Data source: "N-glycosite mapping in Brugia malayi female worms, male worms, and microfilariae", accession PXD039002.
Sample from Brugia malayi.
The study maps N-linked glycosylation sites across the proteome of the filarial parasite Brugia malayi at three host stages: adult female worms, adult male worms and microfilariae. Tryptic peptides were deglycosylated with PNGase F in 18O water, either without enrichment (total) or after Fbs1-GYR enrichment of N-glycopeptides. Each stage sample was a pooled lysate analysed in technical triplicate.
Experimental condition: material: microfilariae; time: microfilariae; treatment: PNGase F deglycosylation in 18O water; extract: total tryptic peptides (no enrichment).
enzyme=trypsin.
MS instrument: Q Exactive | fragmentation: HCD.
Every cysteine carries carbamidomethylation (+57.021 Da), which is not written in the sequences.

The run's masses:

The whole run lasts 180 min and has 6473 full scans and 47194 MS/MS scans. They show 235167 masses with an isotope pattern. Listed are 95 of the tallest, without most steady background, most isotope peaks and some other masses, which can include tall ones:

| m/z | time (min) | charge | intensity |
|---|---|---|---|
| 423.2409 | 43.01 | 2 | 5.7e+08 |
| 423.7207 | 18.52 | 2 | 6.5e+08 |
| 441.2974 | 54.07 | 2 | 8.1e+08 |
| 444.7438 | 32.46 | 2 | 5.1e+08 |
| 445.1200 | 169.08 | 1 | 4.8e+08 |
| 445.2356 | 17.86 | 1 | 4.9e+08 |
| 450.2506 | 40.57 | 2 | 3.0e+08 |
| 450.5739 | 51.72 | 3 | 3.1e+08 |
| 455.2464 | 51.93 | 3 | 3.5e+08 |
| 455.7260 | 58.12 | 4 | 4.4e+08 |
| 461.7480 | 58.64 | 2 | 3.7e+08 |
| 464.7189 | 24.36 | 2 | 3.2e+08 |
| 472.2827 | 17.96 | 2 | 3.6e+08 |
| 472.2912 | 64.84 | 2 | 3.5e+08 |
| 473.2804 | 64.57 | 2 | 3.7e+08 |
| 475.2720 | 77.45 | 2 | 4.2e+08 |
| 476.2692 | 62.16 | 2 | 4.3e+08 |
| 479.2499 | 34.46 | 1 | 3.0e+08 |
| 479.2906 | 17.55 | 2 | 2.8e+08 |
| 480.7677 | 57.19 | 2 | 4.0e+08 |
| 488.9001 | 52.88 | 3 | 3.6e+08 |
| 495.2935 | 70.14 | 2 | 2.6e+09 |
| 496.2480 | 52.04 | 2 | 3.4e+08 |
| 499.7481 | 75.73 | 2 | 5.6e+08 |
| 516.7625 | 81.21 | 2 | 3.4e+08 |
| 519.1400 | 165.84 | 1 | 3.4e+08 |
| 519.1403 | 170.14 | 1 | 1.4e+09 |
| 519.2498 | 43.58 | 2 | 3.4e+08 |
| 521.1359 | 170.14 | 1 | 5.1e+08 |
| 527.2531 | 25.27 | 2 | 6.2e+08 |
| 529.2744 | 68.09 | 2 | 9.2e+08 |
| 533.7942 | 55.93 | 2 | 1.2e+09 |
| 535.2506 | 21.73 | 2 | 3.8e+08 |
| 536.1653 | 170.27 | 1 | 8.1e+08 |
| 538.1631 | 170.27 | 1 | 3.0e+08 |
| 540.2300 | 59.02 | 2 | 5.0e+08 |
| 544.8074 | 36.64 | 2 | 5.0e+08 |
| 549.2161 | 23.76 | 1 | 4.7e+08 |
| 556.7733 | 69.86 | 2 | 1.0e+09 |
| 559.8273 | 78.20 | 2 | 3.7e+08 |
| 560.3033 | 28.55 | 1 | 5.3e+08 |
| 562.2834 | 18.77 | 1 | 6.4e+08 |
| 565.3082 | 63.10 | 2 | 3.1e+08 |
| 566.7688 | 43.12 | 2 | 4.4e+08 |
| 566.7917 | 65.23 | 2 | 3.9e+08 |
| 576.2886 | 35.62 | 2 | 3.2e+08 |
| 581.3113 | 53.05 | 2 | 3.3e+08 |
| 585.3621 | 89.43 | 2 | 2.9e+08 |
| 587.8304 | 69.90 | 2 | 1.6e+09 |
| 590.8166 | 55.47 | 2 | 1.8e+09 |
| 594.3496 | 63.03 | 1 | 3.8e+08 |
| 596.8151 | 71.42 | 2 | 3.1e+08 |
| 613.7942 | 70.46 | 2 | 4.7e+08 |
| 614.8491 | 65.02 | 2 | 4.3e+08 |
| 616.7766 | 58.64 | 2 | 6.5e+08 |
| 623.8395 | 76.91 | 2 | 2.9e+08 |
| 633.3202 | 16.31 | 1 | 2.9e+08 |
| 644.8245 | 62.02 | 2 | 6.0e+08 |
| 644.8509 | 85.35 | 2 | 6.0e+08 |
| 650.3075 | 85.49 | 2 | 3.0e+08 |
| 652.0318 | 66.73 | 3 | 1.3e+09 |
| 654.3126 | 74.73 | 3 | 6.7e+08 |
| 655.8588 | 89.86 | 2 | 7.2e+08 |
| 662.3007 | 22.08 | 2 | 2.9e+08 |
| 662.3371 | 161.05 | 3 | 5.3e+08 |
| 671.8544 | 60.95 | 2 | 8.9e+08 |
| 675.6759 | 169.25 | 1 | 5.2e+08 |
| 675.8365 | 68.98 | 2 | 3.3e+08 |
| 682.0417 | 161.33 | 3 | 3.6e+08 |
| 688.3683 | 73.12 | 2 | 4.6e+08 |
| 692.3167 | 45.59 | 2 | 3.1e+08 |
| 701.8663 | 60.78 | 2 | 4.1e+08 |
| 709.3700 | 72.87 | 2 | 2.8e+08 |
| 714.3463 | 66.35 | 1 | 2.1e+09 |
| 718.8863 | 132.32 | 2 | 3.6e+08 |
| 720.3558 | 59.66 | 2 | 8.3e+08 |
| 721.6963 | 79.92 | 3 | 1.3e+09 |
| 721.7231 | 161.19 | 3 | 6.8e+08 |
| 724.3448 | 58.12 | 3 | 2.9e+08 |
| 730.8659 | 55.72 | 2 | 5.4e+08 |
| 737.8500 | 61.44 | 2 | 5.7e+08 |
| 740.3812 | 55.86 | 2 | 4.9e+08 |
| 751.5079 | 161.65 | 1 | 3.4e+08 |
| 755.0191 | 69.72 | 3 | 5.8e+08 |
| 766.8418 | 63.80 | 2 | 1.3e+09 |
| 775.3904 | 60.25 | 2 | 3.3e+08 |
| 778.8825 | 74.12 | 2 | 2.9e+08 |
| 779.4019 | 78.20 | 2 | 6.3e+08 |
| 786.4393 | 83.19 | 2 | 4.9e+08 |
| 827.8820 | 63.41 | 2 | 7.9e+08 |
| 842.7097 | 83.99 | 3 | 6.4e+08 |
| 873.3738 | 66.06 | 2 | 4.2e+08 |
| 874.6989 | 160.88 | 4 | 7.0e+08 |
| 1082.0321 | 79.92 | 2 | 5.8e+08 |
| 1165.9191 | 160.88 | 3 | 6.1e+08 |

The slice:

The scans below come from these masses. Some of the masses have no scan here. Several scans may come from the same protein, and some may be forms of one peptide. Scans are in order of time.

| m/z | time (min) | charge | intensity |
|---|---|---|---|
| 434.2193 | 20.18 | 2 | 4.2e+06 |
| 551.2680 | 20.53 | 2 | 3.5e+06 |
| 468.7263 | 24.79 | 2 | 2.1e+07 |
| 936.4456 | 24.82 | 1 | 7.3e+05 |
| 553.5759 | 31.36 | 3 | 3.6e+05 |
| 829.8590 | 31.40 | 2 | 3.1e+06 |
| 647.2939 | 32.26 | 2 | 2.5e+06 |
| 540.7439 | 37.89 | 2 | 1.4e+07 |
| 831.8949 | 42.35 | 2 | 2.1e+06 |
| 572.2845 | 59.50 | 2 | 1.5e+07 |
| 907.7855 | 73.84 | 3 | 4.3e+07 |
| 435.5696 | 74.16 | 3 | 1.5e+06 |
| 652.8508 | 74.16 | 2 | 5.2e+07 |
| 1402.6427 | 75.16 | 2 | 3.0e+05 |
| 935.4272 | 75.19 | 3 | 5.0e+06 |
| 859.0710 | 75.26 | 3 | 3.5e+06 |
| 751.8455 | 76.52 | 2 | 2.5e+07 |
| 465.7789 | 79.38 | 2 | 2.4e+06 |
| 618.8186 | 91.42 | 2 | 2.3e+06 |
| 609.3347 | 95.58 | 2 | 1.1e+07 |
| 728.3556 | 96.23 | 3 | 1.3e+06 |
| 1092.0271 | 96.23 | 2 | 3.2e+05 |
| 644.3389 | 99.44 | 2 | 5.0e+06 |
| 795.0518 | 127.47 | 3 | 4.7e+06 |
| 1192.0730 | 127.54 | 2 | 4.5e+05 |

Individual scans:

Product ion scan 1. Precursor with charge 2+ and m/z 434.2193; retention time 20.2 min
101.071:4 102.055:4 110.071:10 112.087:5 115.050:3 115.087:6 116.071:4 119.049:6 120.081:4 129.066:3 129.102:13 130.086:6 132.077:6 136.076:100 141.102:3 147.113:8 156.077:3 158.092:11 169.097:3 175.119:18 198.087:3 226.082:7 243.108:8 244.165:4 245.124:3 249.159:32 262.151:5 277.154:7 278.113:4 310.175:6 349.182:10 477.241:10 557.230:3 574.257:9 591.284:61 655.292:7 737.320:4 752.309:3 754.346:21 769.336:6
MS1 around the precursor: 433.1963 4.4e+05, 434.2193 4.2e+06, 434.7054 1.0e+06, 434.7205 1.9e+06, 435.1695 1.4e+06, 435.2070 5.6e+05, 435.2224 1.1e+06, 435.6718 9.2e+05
Peaks accounted for:
175.119: y1 +R
262.151: y2 +S
349.182: y3 +S
477.241: y4 +Q
591.284: y5 +N
754.346: y6 +Y
277.154: b2 +LY
158.092: y1-NH3
245.124: y2-NH3
574.257: y5-NH3
737.320: y6-NH3
249.159: a2
243.108: int NQ
278.113: int YN
101.071: immonium Q
112.087: immonium R-NH3
136.076: immonium Y
Proposed sequence: LYNQSSR
P(correct): 99%
Protein: CDP-diacylglycerol--inositol 3-phosphatidyltransferase (bma-pisy-1, A0A0I9R3D3)

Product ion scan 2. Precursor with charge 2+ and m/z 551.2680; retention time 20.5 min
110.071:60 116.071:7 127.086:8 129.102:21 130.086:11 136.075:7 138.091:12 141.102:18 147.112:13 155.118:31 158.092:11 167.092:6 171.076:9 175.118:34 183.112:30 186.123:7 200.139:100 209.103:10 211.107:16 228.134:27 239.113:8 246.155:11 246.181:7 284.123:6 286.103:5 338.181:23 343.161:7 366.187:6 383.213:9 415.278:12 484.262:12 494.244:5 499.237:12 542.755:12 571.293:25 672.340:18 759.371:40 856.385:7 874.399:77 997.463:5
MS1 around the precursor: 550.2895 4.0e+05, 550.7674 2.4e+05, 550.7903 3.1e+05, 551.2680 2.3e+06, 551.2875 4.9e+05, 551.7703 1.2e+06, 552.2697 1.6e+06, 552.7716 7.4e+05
Peaks accounted for:
175.118: y1 +R
246.155: y2 +A
383.213: y3 +H
484.262: y4 +T
571.293: y5 +S
672.340: y6 +T
759.371: y7 +S
874.399: y8 +D
494.244: y9^2 +L
228.134: b2 +NL
343.161: b3 +D
856.385: b8
158.092: y1-NH3
366.187: y3-NH3
211.107: b2-NH3
200.139: a2
542.755: prec-NH3^2
209.103: int HA
239.113: int TH
110.071: immonium H
Proposed sequence: NLDSTSTHAR
P(correct): 99%
Protein: Dolichyl-diphosphooligosaccharide--protein glycosyltransferase subunit STT3A (Bm9516, A0A0J9XSG2)

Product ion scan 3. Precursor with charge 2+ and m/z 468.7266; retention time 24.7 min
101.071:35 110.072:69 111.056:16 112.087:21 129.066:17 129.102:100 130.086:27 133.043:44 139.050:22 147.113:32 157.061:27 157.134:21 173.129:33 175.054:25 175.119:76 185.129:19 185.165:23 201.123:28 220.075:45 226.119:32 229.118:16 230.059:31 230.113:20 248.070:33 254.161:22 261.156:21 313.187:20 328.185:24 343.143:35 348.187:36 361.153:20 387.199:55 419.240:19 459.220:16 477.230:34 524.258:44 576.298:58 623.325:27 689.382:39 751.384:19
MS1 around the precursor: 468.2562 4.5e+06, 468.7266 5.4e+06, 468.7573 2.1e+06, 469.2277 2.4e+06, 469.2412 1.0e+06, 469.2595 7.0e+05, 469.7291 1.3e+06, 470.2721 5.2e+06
Peaks accounted for:
147.113: y1 +K
261.156: y2 +N
348.187: y3 +S
477.230: y4 +E
576.298: y5 +V
689.382: y6 +I
248.070: b2 +CS
361.153: b3 +I
129.102: y1-H2O
130.086: y1-NH3
459.220: y4-H2O
230.113: y4-H2O^2
230.059: b2-H2O
343.143: b3-H2O
133.043: a1
220.075: a2
Proposed sequence: CSIVESNK
P(correct): 99%
Protein: Bm8924 (Bm8924, A0A7I4NNF9)
Probably co-isolated: LAQVHPDR (2+, m/z 468.26): y1 175.119, b2 185.129, b3 313.187, y3 387.199, y4 524.258, y5 623.325, y6 751.384

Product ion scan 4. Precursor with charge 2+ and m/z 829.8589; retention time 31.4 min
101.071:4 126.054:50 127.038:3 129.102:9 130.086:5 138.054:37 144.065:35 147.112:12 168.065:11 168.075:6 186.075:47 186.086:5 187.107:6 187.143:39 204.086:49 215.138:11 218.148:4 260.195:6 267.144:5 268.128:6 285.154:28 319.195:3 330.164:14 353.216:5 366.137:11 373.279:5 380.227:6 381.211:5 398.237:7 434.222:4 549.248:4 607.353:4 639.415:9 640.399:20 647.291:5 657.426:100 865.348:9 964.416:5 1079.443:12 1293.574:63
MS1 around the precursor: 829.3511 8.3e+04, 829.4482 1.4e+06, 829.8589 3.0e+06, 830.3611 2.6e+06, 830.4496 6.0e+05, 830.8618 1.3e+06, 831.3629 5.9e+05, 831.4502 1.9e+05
Peaks accounted for:
147.112: y1 +K
218.148: y2 +A
319.195: y3 +T
434.222: y4 +D
549.248: y5 +D
865.348: y8 +SND
964.416: y9 +V
1079.443: y10 +D
215.138: b2 +TI
330.164: b3 +D
129.102: y1-H2O
130.086: y1-NH3
187.143: a2
138.054: oxonium HexNAc fragment
144.065: oxonium HexNAc fragment
168.065: oxonium HexNAc-2H2O
186.075: oxonium HexNAc-H2O
204.086: oxonium HexNAc
366.137: oxonium HexHexNAc
647.291: Y0^2
1293.574: Y0
187.107: int VS
Proposed sequence: TIDVSNDDDTAK with O-linked sugar of composition HexNAc1Hex1 (+365.132 Da) (unlocalised)
P(correct): 90%
Protein: Bm8924 (Bm8924, A0A7I4NNF9)

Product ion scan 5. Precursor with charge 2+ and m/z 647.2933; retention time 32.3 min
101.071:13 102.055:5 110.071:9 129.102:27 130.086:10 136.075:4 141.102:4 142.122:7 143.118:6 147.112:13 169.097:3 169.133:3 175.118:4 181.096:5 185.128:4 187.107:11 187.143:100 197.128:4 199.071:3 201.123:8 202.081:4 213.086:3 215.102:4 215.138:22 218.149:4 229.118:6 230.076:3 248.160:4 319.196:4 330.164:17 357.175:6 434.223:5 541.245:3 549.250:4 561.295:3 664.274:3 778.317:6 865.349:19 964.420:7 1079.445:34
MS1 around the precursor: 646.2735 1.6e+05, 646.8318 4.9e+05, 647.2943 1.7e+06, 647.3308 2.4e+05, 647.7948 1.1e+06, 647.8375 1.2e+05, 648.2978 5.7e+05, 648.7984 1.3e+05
Peaks accounted for:
147.112: y1 +K
218.149: y2 +A
319.196: y3 +T
434.223: y4 +D
549.250: y5 +D
664.274: y6 +D
778.317: y7 +N
865.349: y8 +S
964.420: y9 +V
1079.445: y10 +D
215.138: b2 +TI
330.164: b3 +D
129.102: y1-H2O
130.086: y1-NH3
201.123: y2-NH3
197.128: b2-H2O
187.143: a2
169.097: int VS-H2O
187.107: int VS
202.081: int SN
215.102: int DV
229.118: int ID
230.076: int ND
Proposed sequence: TIDVSNDDDTAK
P(correct): 99%
Protein: Bm8924 (Bm8924, A0A7I4NNF9)

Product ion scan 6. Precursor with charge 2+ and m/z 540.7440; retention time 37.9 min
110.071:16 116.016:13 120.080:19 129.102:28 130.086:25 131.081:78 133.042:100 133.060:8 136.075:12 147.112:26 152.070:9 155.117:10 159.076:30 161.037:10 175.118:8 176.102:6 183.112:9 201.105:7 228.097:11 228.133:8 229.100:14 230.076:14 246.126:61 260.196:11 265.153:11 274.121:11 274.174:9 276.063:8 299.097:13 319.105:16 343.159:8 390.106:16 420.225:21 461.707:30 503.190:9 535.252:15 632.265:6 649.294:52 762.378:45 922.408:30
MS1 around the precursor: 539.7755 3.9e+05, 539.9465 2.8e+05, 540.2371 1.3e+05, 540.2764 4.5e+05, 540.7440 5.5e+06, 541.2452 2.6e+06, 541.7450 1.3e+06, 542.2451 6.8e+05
Peaks accounted for:
147.112: y1 +K
260.196: y2 +L
420.225: y3 +C
535.252: y4 +D
649.294: y5 +N
762.378: y6 +L
922.408: y7 +C
461.707: y7^2
159.076: b2 +SA
319.105: b3 +C
129.102: y1-H2O
130.086: y1-NH3
632.265: y5-NH3
131.081: a2
228.133: int LN
230.076: int ND
246.126: int CL-CO
274.121: int CL
276.063: int DC
343.159: int LND
390.106: int NDC
503.190: int CLND
133.042: immonium C(cam)
Proposed sequence: SACLNDCLK
P(correct): 99%
Protein: Bm8924 (Bm8924, A0A7I4NNF9)

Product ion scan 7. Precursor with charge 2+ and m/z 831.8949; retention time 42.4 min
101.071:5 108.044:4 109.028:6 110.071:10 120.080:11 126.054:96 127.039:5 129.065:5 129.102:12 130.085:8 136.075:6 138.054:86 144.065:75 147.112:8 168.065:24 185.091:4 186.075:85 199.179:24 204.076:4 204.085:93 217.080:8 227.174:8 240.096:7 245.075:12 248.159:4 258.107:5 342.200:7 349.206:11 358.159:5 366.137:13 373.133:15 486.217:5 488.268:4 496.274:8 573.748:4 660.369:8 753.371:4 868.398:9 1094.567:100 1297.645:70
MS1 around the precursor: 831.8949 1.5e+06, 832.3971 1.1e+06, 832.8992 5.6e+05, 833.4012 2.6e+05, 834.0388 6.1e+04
Peaks accounted for:
147.112: y1 +K
248.159: y2 +T
349.206: y3 +T
496.274: y4 +F
753.371: y6 +EQ
868.398: y7 +D
227.174: b2 +II
342.200: b3 +D
129.102: y1-H2O
130.085: y1-NH3
199.179: a2
138.054: oxonium HexNAc fragment
144.065: oxonium HexNAc fragment
168.065: oxonium HexNAc-2H2O
186.075: oxonium HexNAc-H2O
204.085: oxonium HexNAc
366.137: oxonium HexHexNAc
1094.567: Y0
1297.645: Y1
217.080: int DE-CO
240.096: int EQ-H2O
245.075: int DE
258.107: int EQ
358.159: int IDE
373.133: int DEQ
486.217: int IDEQ
101.071: immonium Q
120.080: immonium F
Proposed sequence: IIDEQFTTK, carrying O-linked sugar of composition HexNAc2Hex1 (+568.212 Da) at an undetermined site
P(correct): 90%
Protein: Bm8924 (Bm8924, A0A7I4NNF9)

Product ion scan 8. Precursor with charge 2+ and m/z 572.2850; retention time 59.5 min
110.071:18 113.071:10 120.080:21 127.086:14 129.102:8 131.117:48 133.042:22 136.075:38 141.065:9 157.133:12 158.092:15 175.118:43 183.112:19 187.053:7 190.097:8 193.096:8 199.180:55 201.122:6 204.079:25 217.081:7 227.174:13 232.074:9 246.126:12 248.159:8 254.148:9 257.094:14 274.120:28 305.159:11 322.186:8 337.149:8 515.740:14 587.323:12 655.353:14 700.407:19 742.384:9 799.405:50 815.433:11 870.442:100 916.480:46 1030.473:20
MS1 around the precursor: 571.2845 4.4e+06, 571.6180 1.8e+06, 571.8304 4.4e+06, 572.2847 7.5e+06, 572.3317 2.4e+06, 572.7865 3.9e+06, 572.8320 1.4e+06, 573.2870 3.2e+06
Peaks accounted for:
175.118: y1 +R
322.186: y2 +F
655.353: y5 +GYL
742.384: y6 +S
799.405: y7 +G
870.442: y8 +A
1030.473: y9 +C
515.740: y9^2
274.120: b2 +IC
158.092: y1-NH3
305.159: y2-NH3
246.126: a2
204.079: int CA-CO
232.074: int CA
120.080: immonium F
133.042: immonium C(cam)
136.075: immonium Y
Proposed sequence: ICAGSGYLFR
P(correct): 99%
Protein: Bm8924 (Bm8924, A0A7I4NNF9)

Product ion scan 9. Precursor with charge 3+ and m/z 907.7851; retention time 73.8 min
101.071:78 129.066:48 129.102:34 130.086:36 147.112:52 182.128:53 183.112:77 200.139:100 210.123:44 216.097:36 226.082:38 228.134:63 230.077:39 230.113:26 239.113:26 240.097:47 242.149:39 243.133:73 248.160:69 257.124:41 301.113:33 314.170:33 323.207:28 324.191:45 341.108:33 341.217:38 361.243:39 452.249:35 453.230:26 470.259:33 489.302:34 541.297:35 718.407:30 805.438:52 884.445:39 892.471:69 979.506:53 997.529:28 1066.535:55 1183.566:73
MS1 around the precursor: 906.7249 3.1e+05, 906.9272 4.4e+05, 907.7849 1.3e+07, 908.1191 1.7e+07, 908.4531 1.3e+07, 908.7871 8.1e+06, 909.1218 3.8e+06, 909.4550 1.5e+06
Peaks accounted for:
147.112: y1 +K
248.160: y2 +T
361.243: y3 +L
489.302: y4 +Q
718.407: y6 +TQ
805.438: y7 +S
892.471: y8 +S
979.506: y9 +S
1066.535: y10 +S
228.134: b2 +QV
341.217: b3 +L
470.259: b4 +E
541.297: b5 +A
884.445: b8 +SQQ
997.529: b9 +L
129.102: y1-H2O
130.086: y1-NH3
210.123: b2-H2O
323.207: b3-H2O
324.191: b3-NH3
452.249: b4-H2O
453.230: b4-NH3
101.071: a1
200.139: a2
216.097: int SQ
230.113: int TQ
242.149: int QL
243.133: int LE
257.124: int QQ
314.170: int LEA
Proposed sequence: QVLEASQQLQN(deam)DALNSSSSTQQLTK as its M+2 isotope
P(correct): 40%
Lower-ranked matches: QVLEASQQLQNDALN(deam)SSSSTQQLTK as its M+2 isotope 35%; QVLEASQQLQ(deam)NDALNSSSSTQQLTK as its M+2 isotope 10%
Protein: Bm8924 (Bm8924, A0A7I4NNF9)

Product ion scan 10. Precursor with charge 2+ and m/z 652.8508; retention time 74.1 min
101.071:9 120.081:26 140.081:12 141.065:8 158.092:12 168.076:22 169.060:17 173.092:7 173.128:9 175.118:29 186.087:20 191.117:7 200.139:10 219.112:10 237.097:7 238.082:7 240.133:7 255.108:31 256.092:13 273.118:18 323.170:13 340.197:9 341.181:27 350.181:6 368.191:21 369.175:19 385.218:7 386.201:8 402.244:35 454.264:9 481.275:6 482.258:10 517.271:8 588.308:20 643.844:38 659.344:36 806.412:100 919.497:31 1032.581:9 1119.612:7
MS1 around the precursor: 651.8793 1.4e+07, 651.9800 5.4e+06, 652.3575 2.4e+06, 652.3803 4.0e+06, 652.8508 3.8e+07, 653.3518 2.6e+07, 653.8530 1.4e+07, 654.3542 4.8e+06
Peaks accounted for:
175.118: y1 +R
402.244: y3 +NL
517.271: y4 +D
588.308: y5 +A
659.344: y6 +A
806.412: y7 +F
919.497: y8 +I
1032.581: y9 +L
1119.612: y10 +S
186.087: b2 +QG
273.118: b3 +S
386.201: b4 +L
385.218: y3-NH3
168.076: b2-H2O
169.060: b2-NH3
255.108: b3-H2O
256.092: b3-NH3
368.191: b4-H2O
369.175: b4-NH3
481.275: b5-H2O
482.258: b5-NH3
101.071: a1
158.092: a2
643.844: prec-H2O^2
191.117: int FA-CO
219.112: int FA
120.081: immonium F
Proposed sequence: QGSLIFAADNLR
P(correct): 99%
Protein: Bm8924 (Bm8924, A0A7I4NNF9)

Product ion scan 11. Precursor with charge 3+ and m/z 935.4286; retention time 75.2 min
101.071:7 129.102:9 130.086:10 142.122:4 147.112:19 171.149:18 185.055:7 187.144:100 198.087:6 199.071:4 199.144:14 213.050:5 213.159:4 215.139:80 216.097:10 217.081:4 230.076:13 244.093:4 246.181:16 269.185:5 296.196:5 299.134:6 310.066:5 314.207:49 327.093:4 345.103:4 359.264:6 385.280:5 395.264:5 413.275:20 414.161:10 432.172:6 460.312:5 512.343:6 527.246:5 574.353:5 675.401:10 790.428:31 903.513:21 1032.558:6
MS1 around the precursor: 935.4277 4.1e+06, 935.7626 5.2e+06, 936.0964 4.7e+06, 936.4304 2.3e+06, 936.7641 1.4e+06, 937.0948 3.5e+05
Peaks accounted for:
147.112: y1 +K
246.181: y2 +V
359.264: y3 +I
460.312: y4 +T
574.353: y5 +N
675.401: y6 +T
790.428: y7 +D
903.513: y8 +I
1032.558: y9 +E
215.139: b2 +TI
314.207: b3 +V
413.275: b4 +V
512.343: b5 +V
129.102: y1-H2O
130.086: y1-NH3
296.196: b3-H2O
395.264: b4-H2O
187.144: a2
385.280: a4
171.149: int VV-CO
198.087: int TN-H2O
199.071: int DT-H2O
199.144: int VV
213.159: int IV
216.097: int TN
217.081: int DT
230.076: int ND
244.093: int NE
345.103: int NDD
432.172: int DTNT
Proposed sequence: TIVVVNDDDNDNDNDNEIDTNTIVK
P(correct): 99%
Protein: a variant or close relative of Bm8924 (Bm8924, A0A7I4NNF9)

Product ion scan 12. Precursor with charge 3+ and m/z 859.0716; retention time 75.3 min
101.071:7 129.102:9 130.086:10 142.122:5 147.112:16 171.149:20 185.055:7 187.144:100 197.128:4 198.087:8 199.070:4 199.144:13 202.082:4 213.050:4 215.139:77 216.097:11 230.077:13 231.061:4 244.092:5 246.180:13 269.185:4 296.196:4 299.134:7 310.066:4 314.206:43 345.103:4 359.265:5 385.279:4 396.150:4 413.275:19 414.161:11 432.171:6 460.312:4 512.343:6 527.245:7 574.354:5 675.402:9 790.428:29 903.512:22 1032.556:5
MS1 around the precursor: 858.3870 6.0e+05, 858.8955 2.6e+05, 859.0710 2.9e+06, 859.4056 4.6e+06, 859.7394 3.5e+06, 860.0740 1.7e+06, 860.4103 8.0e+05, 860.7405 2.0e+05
Peaks accounted for:
147.112: y1 +K
246.180: y2 +V
359.265: y3 +I
460.312: y4 +T
574.354: y5 +N
675.402: y6 +T
790.428: y7 +D
903.512: y8 +I
1032.556: y9 +E
215.139: b2 +TI
314.206: b3 +V
413.275: b4 +V
512.343: b5 +V
129.102: y1-H2O
130.086: y1-NH3
197.128: b2-H2O
296.196: b3-H2O
187.144: a2
385.279: a4
171.149: int VV-CO
198.087: int TN-H2O
199.144: int VV
202.082: int ND-CO
216.097: int TN
230.077: int ND
231.061: int DD
244.092: int NE
345.103: int NDD
432.171: int DTNT
Proposed sequence: TIVVVNDDDNDNDNEIDTNTIVK
P(correct): 99%
Protein: Bm8924 (Bm8924, A0A7I4NNF9)

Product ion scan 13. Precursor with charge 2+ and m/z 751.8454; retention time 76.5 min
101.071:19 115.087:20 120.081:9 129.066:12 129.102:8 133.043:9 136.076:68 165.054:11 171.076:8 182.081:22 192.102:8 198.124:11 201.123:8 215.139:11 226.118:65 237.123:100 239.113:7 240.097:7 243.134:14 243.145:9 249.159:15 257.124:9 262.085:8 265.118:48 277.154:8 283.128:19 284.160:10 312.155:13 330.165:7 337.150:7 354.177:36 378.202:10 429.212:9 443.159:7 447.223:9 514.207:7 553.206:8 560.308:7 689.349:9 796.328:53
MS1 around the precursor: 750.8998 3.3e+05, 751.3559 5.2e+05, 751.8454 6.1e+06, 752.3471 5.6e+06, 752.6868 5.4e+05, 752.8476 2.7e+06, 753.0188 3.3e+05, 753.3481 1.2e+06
Peaks accounted for:
182.081: y1 +Y
283.128: y2 +T
443.159: y3 +C
796.328: y6 +PQQ
265.118: b2 +TY
378.202: b3 +L
553.206: y4-H2O
689.349: b6-H2O
237.123: a2
198.124: int PQ-CO
201.123: int SL
215.139: int LE-CO
226.118: int PQ
243.134: int LE
249.159: int YL-CO
257.124: int QQ
262.085: int CT
277.154: int YL
312.155: int LES-H2O
330.165: int LES
354.177: int PQQ
514.207: int PQQC
101.071: immonium Q
133.043: immonium C(cam)
136.076: immonium Y
Proposed sequence: TYLESLPQQCTY
P(correct): 99%
Protein: Bm8924 (Bm8924, A0A7I4NNF9)

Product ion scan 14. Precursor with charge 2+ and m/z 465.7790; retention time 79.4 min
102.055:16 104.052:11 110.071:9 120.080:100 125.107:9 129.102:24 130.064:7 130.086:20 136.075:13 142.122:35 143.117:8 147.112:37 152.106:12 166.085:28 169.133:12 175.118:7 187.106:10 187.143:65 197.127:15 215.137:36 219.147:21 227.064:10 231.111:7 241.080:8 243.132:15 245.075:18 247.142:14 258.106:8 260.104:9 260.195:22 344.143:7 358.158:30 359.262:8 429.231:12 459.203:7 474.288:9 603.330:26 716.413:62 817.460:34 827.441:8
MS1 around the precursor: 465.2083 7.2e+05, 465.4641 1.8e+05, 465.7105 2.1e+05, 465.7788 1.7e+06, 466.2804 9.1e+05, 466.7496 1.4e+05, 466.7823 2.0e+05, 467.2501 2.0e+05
Peaks accounted for:
147.112: y1 +K
260.195: y2 +L
359.262: y3 +V
474.288: y4 +D
603.330: y5 +E
716.413: y6 +I
817.460: y7 +T
215.137: b2 +LT
129.102: y1-H2O
130.086: y1-NH3
197.127: b2-H2O
187.143: a2
227.064: int ED-H2O
243.132: int IE
245.075: int ED
344.143: int EDV
358.158: int IED
459.203: int TIED
102.055: immonium E
Proposed sequence: LTIEDVLK
P(correct): 99%
Protein: CCR4-Not complex component, Not1 family protein (Bma-let-711, A0A4E9F2K2)

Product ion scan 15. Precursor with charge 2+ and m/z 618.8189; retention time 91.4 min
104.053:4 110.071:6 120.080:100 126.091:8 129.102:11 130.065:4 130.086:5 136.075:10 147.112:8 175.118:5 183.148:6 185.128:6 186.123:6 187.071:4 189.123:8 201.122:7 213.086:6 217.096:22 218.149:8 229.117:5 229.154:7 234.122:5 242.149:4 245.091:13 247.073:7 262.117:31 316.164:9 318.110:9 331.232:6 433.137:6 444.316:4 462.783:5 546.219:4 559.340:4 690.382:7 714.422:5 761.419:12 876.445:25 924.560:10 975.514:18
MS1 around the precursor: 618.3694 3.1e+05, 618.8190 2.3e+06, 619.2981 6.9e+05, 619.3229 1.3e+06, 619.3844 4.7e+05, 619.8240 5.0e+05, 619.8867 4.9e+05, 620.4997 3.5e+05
Peaks accounted for:
147.112: y1 +K
218.149: y2 +A
331.232: y3 +L
444.316: y4 +L
559.340: y5 +D
690.382: y6 +M
761.419: y7 +A
876.445: y8 +D
975.514: y9 +V
262.117: b2 +FN
129.102: y1-H2O
130.086: y1-NH3
201.122: y2-NH3
245.091: b2-NH3
234.122: a2
185.128: int LA
187.071: int DA
229.117: int DL
247.073: int MD
318.110: int DAM
433.137: int DAMD
104.053: immonium M
120.080: immonium F
Proposed sequence: FNVDAMDLLAK
P(correct): 99%
Protein: CCR4-Not complex component, Not1 family protein (Bma-let-711, A0A4E9F2K2)

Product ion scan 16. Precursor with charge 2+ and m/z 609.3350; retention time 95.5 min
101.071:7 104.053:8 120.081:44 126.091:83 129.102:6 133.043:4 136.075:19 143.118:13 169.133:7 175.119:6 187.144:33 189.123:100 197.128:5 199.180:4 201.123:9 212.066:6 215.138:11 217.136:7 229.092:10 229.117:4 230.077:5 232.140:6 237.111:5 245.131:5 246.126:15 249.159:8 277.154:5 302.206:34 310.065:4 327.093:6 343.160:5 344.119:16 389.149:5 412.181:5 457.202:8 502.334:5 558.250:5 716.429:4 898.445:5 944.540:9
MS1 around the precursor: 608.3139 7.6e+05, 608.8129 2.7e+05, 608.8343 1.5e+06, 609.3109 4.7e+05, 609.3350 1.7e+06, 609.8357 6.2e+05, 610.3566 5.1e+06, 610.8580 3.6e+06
Peaks accounted for:
175.119: y1 +R
502.334: y4 +TLI
716.429: y6 +VD
944.540: y8 +DL
389.149: b3 +CLD
133.043: a1
246.126: a2
Proposed sequence: CLDLVDTLIR
P(correct): 90%
Protein: CCR4-Not complex component, Not1 family protein (Bma-let-711, A0A4E9F2K2)

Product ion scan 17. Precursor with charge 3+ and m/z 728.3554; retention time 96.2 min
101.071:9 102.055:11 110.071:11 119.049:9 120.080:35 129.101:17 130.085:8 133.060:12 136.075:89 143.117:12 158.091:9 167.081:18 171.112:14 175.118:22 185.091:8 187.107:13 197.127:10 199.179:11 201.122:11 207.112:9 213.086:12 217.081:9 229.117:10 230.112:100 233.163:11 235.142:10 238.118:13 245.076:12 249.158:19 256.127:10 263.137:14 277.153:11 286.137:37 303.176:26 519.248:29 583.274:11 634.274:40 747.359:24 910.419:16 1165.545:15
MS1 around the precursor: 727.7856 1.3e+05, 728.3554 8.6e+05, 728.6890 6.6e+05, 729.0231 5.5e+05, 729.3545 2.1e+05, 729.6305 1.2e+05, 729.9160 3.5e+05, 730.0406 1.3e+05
Peaks accounted for:
175.118: y1 +R
303.176: y2 +Q
519.248: y4 +SE
634.274: y5 +D
747.359: y6 +L
910.419: y7 +Y
1165.545: y10 +PSA
583.274: y10^2
171.112: b2 +VA
286.137: b3 +D
158.091: y1-NH3
143.117: a2
167.081: int PS-H2O
185.091: int PS
201.122: int ID-CO
217.081: int SE
229.117: int ID
235.142: int VY-CO
238.118: int PSA-H2O
245.076: int DE
249.158: int YL-CO
256.127: int PSA
263.137: int VY
277.153: int YL
101.071: immonium Q
102.055: immonium E
136.075: immonium Y
Proposed sequence: VADVYLIDEPSAYLDSEQR
P(correct): 99%
Protein: ATP-binding cassette sub-family E member 1 (Ribonuclease 4 inhibitor), putative (bma-abce-1, A0A0H5S5P3)

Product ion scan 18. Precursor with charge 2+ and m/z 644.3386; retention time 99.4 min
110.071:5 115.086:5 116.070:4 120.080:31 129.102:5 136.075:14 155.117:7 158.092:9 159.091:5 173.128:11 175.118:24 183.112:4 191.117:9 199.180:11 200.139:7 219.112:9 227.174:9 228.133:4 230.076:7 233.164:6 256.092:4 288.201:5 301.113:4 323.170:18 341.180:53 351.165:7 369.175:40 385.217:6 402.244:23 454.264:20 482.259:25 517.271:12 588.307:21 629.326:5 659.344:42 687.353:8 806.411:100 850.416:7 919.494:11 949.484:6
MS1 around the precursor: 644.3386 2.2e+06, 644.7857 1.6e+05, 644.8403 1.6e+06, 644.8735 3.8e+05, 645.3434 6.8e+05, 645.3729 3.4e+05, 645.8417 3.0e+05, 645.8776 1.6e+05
Compared with scan 10, this peptide measures about 17.02 Da lighter. Recurring here: that scan's y1, y3, y4, y5, y6, y7 and y8. Shifted by that mass: that scan's b3 to 256.092, b4 to 369.175.
Peaks accounted for:
175.118: y1 +R
288.201: y2 +L
402.244: y3 +N
517.271: y4 +D
588.307: y5 +A
659.344: y6 +A
806.411: y7 +F
919.494: y8 +I
256.092: b3 +(pyro)-QGS
369.175: b4 +L
482.259: b5 +I
629.326: b6 +F
158.092: y1-NH3
385.217: y3-NH3
351.165: b4-H2O
341.180: a4
454.264: a5
191.117: int FA-CO
199.180: int LI-CO
200.139: int NL-CO
219.112: int FA
227.174: int LI
228.133: int NL
230.076: int DN
301.113: int ADN
120.080: immonium F
Proposed sequence: (pyro)-QGSLIFAADNLR
P(correct): 99%
Protein: Bm8924 (Bm8924, A0A7I4NNF9)

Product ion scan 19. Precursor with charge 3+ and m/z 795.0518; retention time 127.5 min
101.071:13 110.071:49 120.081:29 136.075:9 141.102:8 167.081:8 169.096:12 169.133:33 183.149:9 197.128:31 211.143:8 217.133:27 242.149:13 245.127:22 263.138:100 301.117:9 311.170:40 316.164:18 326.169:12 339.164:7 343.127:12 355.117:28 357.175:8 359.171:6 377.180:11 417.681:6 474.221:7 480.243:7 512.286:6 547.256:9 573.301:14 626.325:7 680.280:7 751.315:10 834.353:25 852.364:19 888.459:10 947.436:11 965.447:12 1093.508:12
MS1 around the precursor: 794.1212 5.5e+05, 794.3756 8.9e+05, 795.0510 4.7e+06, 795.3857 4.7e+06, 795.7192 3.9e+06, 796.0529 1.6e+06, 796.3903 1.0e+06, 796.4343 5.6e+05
Peaks accounted for:
263.138: y2 +PF
377.180: y3 +N
573.301: y5 +PV
888.459: y8 +PFA
355.117: b3 +CGH
680.280: b6 +PLD
751.315: b7 +A
852.364: b8 +T
965.447: b9 +I
1093.508: b10 +Q
547.256: b10^2
245.127: y2-H2O
359.171: y3-H2O
834.353: b8-H2O
417.681: b8-H2O^2
947.436: b9-H2O
474.221: b9-H2O^2
141.102: int AP-CO
169.096: int AP
169.133: int PV-CO
183.149: int PL-CO
197.128: int PV
211.143: int PL
242.149: int IQ
311.170: int PVN
316.164: int PFA
326.169: int PLD
357.175: int QLD
512.286: int PFAPV
626.325: int PFAPVN
101.071: immonium Q
110.071: immonium H
120.081: immonium F
Proposed sequence: CGHPLDATIQLDSSPFAPVNPF
P(correct): 90%
Protein: Bm8924 (Bm8924, A0A7I4NNF9)

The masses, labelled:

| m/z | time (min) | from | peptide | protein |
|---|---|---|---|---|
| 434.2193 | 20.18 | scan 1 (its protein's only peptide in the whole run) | LYNQSSR | bma-pisy-1 (rests on one peptide) |
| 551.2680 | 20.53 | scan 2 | NLDSTSTHAR | Dolichyl-diphosphooligosaccharide--protein glycosyltransferase subunit STT3A (A0A0J9XSG2) |
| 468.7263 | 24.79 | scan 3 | CSIVESNK | Bm8924 (A0A7I4NNF9) |
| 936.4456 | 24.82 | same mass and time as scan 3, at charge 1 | CSIVESNK | Bm8924 (A0A7I4NNF9) |
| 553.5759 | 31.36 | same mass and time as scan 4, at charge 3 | TIDVSNDDDTAK and O-linked sugar of composition HexNAc1Hex1 (+365.132 Da), position not fixed by the fragments | Bm8924 (A0A7I4NNF9) |
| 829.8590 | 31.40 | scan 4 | TIDVSNDDDTAK, carrying O-linked sugar of composition HexNAc1Hex1 (+365.132 Da) at an undetermined site | Bm8924 (A0A7I4NNF9) |
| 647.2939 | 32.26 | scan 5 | TIDVSNDDDTAK | Bm8924 (A0A7I4NNF9) |
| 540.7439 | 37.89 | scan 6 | SACLNDCLK | Bm8924 (A0A7I4NNF9) |
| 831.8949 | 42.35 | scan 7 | IIDEQFTTK, carrying O-linked sugar of composition HexNAc2Hex1 (+568.212 Da) at an undetermined site | Bm8924 (A0A7I4NNF9) |
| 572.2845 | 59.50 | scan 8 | ICAGSGYLFR | Bm8924 (A0A7I4NNF9) |
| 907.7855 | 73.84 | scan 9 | QVLEASQQLQN(deam)DALNSSSSTQQLTK as its M+2 isotope (uncertain) | Bm8924 (A0A7I4NNF9) |
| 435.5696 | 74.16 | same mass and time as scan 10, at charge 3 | QGSLIFAADNLR | Bm8924 (A0A7I4NNF9) |
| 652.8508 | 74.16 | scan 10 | QGSLIFAADNLR | Bm8924 (A0A7I4NNF9) |
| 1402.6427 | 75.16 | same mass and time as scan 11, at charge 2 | TIVVVNDDDNDNDNDNEIDTNTIVK | a variant or close relative of Bm8924 (A0A7I4NNF9) |
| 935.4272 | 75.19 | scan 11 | TIVVVNDDDNDNDNDNEIDTNTIVK | a variant or close relative of Bm8924 (A0A7I4NNF9) |
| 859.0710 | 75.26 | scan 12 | TIVVVNDDDNDNDNEIDTNTIVK | Bm8924 (A0A7I4NNF9) |
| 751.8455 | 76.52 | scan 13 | TYLESLPQQCTY | Bm8924 (A0A7I4NNF9) |
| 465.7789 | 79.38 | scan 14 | LTIEDVLK | Bma-let-711 |
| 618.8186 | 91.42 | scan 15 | FNVDAMDLLAK | Bma-let-711 |
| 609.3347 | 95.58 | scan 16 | CLDLVDTLIR | Bma-let-711 |
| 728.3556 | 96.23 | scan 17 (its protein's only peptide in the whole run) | VADVYLIDEPSAYLDSEQR | bma-abce-1 (rests on one peptide) |
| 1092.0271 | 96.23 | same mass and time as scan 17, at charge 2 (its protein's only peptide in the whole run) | VADVYLIDEPSAYLDSEQR | bma-abce-1 (rests on one peptide) |
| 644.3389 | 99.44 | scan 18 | (pyro)-QGSLIFAADNLR | Bm8924 (A0A7I4NNF9) |
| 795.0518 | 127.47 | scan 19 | CGHPLDATIQLDSSPFAPVNPF | Bm8924 (A0A7I4NNF9) |
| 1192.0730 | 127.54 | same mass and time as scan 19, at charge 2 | CGHPLDATIQLDSSPFAPVNPF | Bm8924 (A0A7I4NNF9) |

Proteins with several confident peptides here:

- Scans 3, 4, 5, 6, 7, 8, 9, 10, 11, 12, 13, 18 and 19: 11 peptides of Bm8924 (Bm8924, A0A7I4NNF9) or of its close relatives.
- Scans 14, 15 and 16: 3 peptides of CCR4-Not complex component, Not1 family protein (Bma-let-711, A0A4E9F2K2). These scans cover residues 562-571, 1460-1467 and 1938-1948 of its 2629 residues.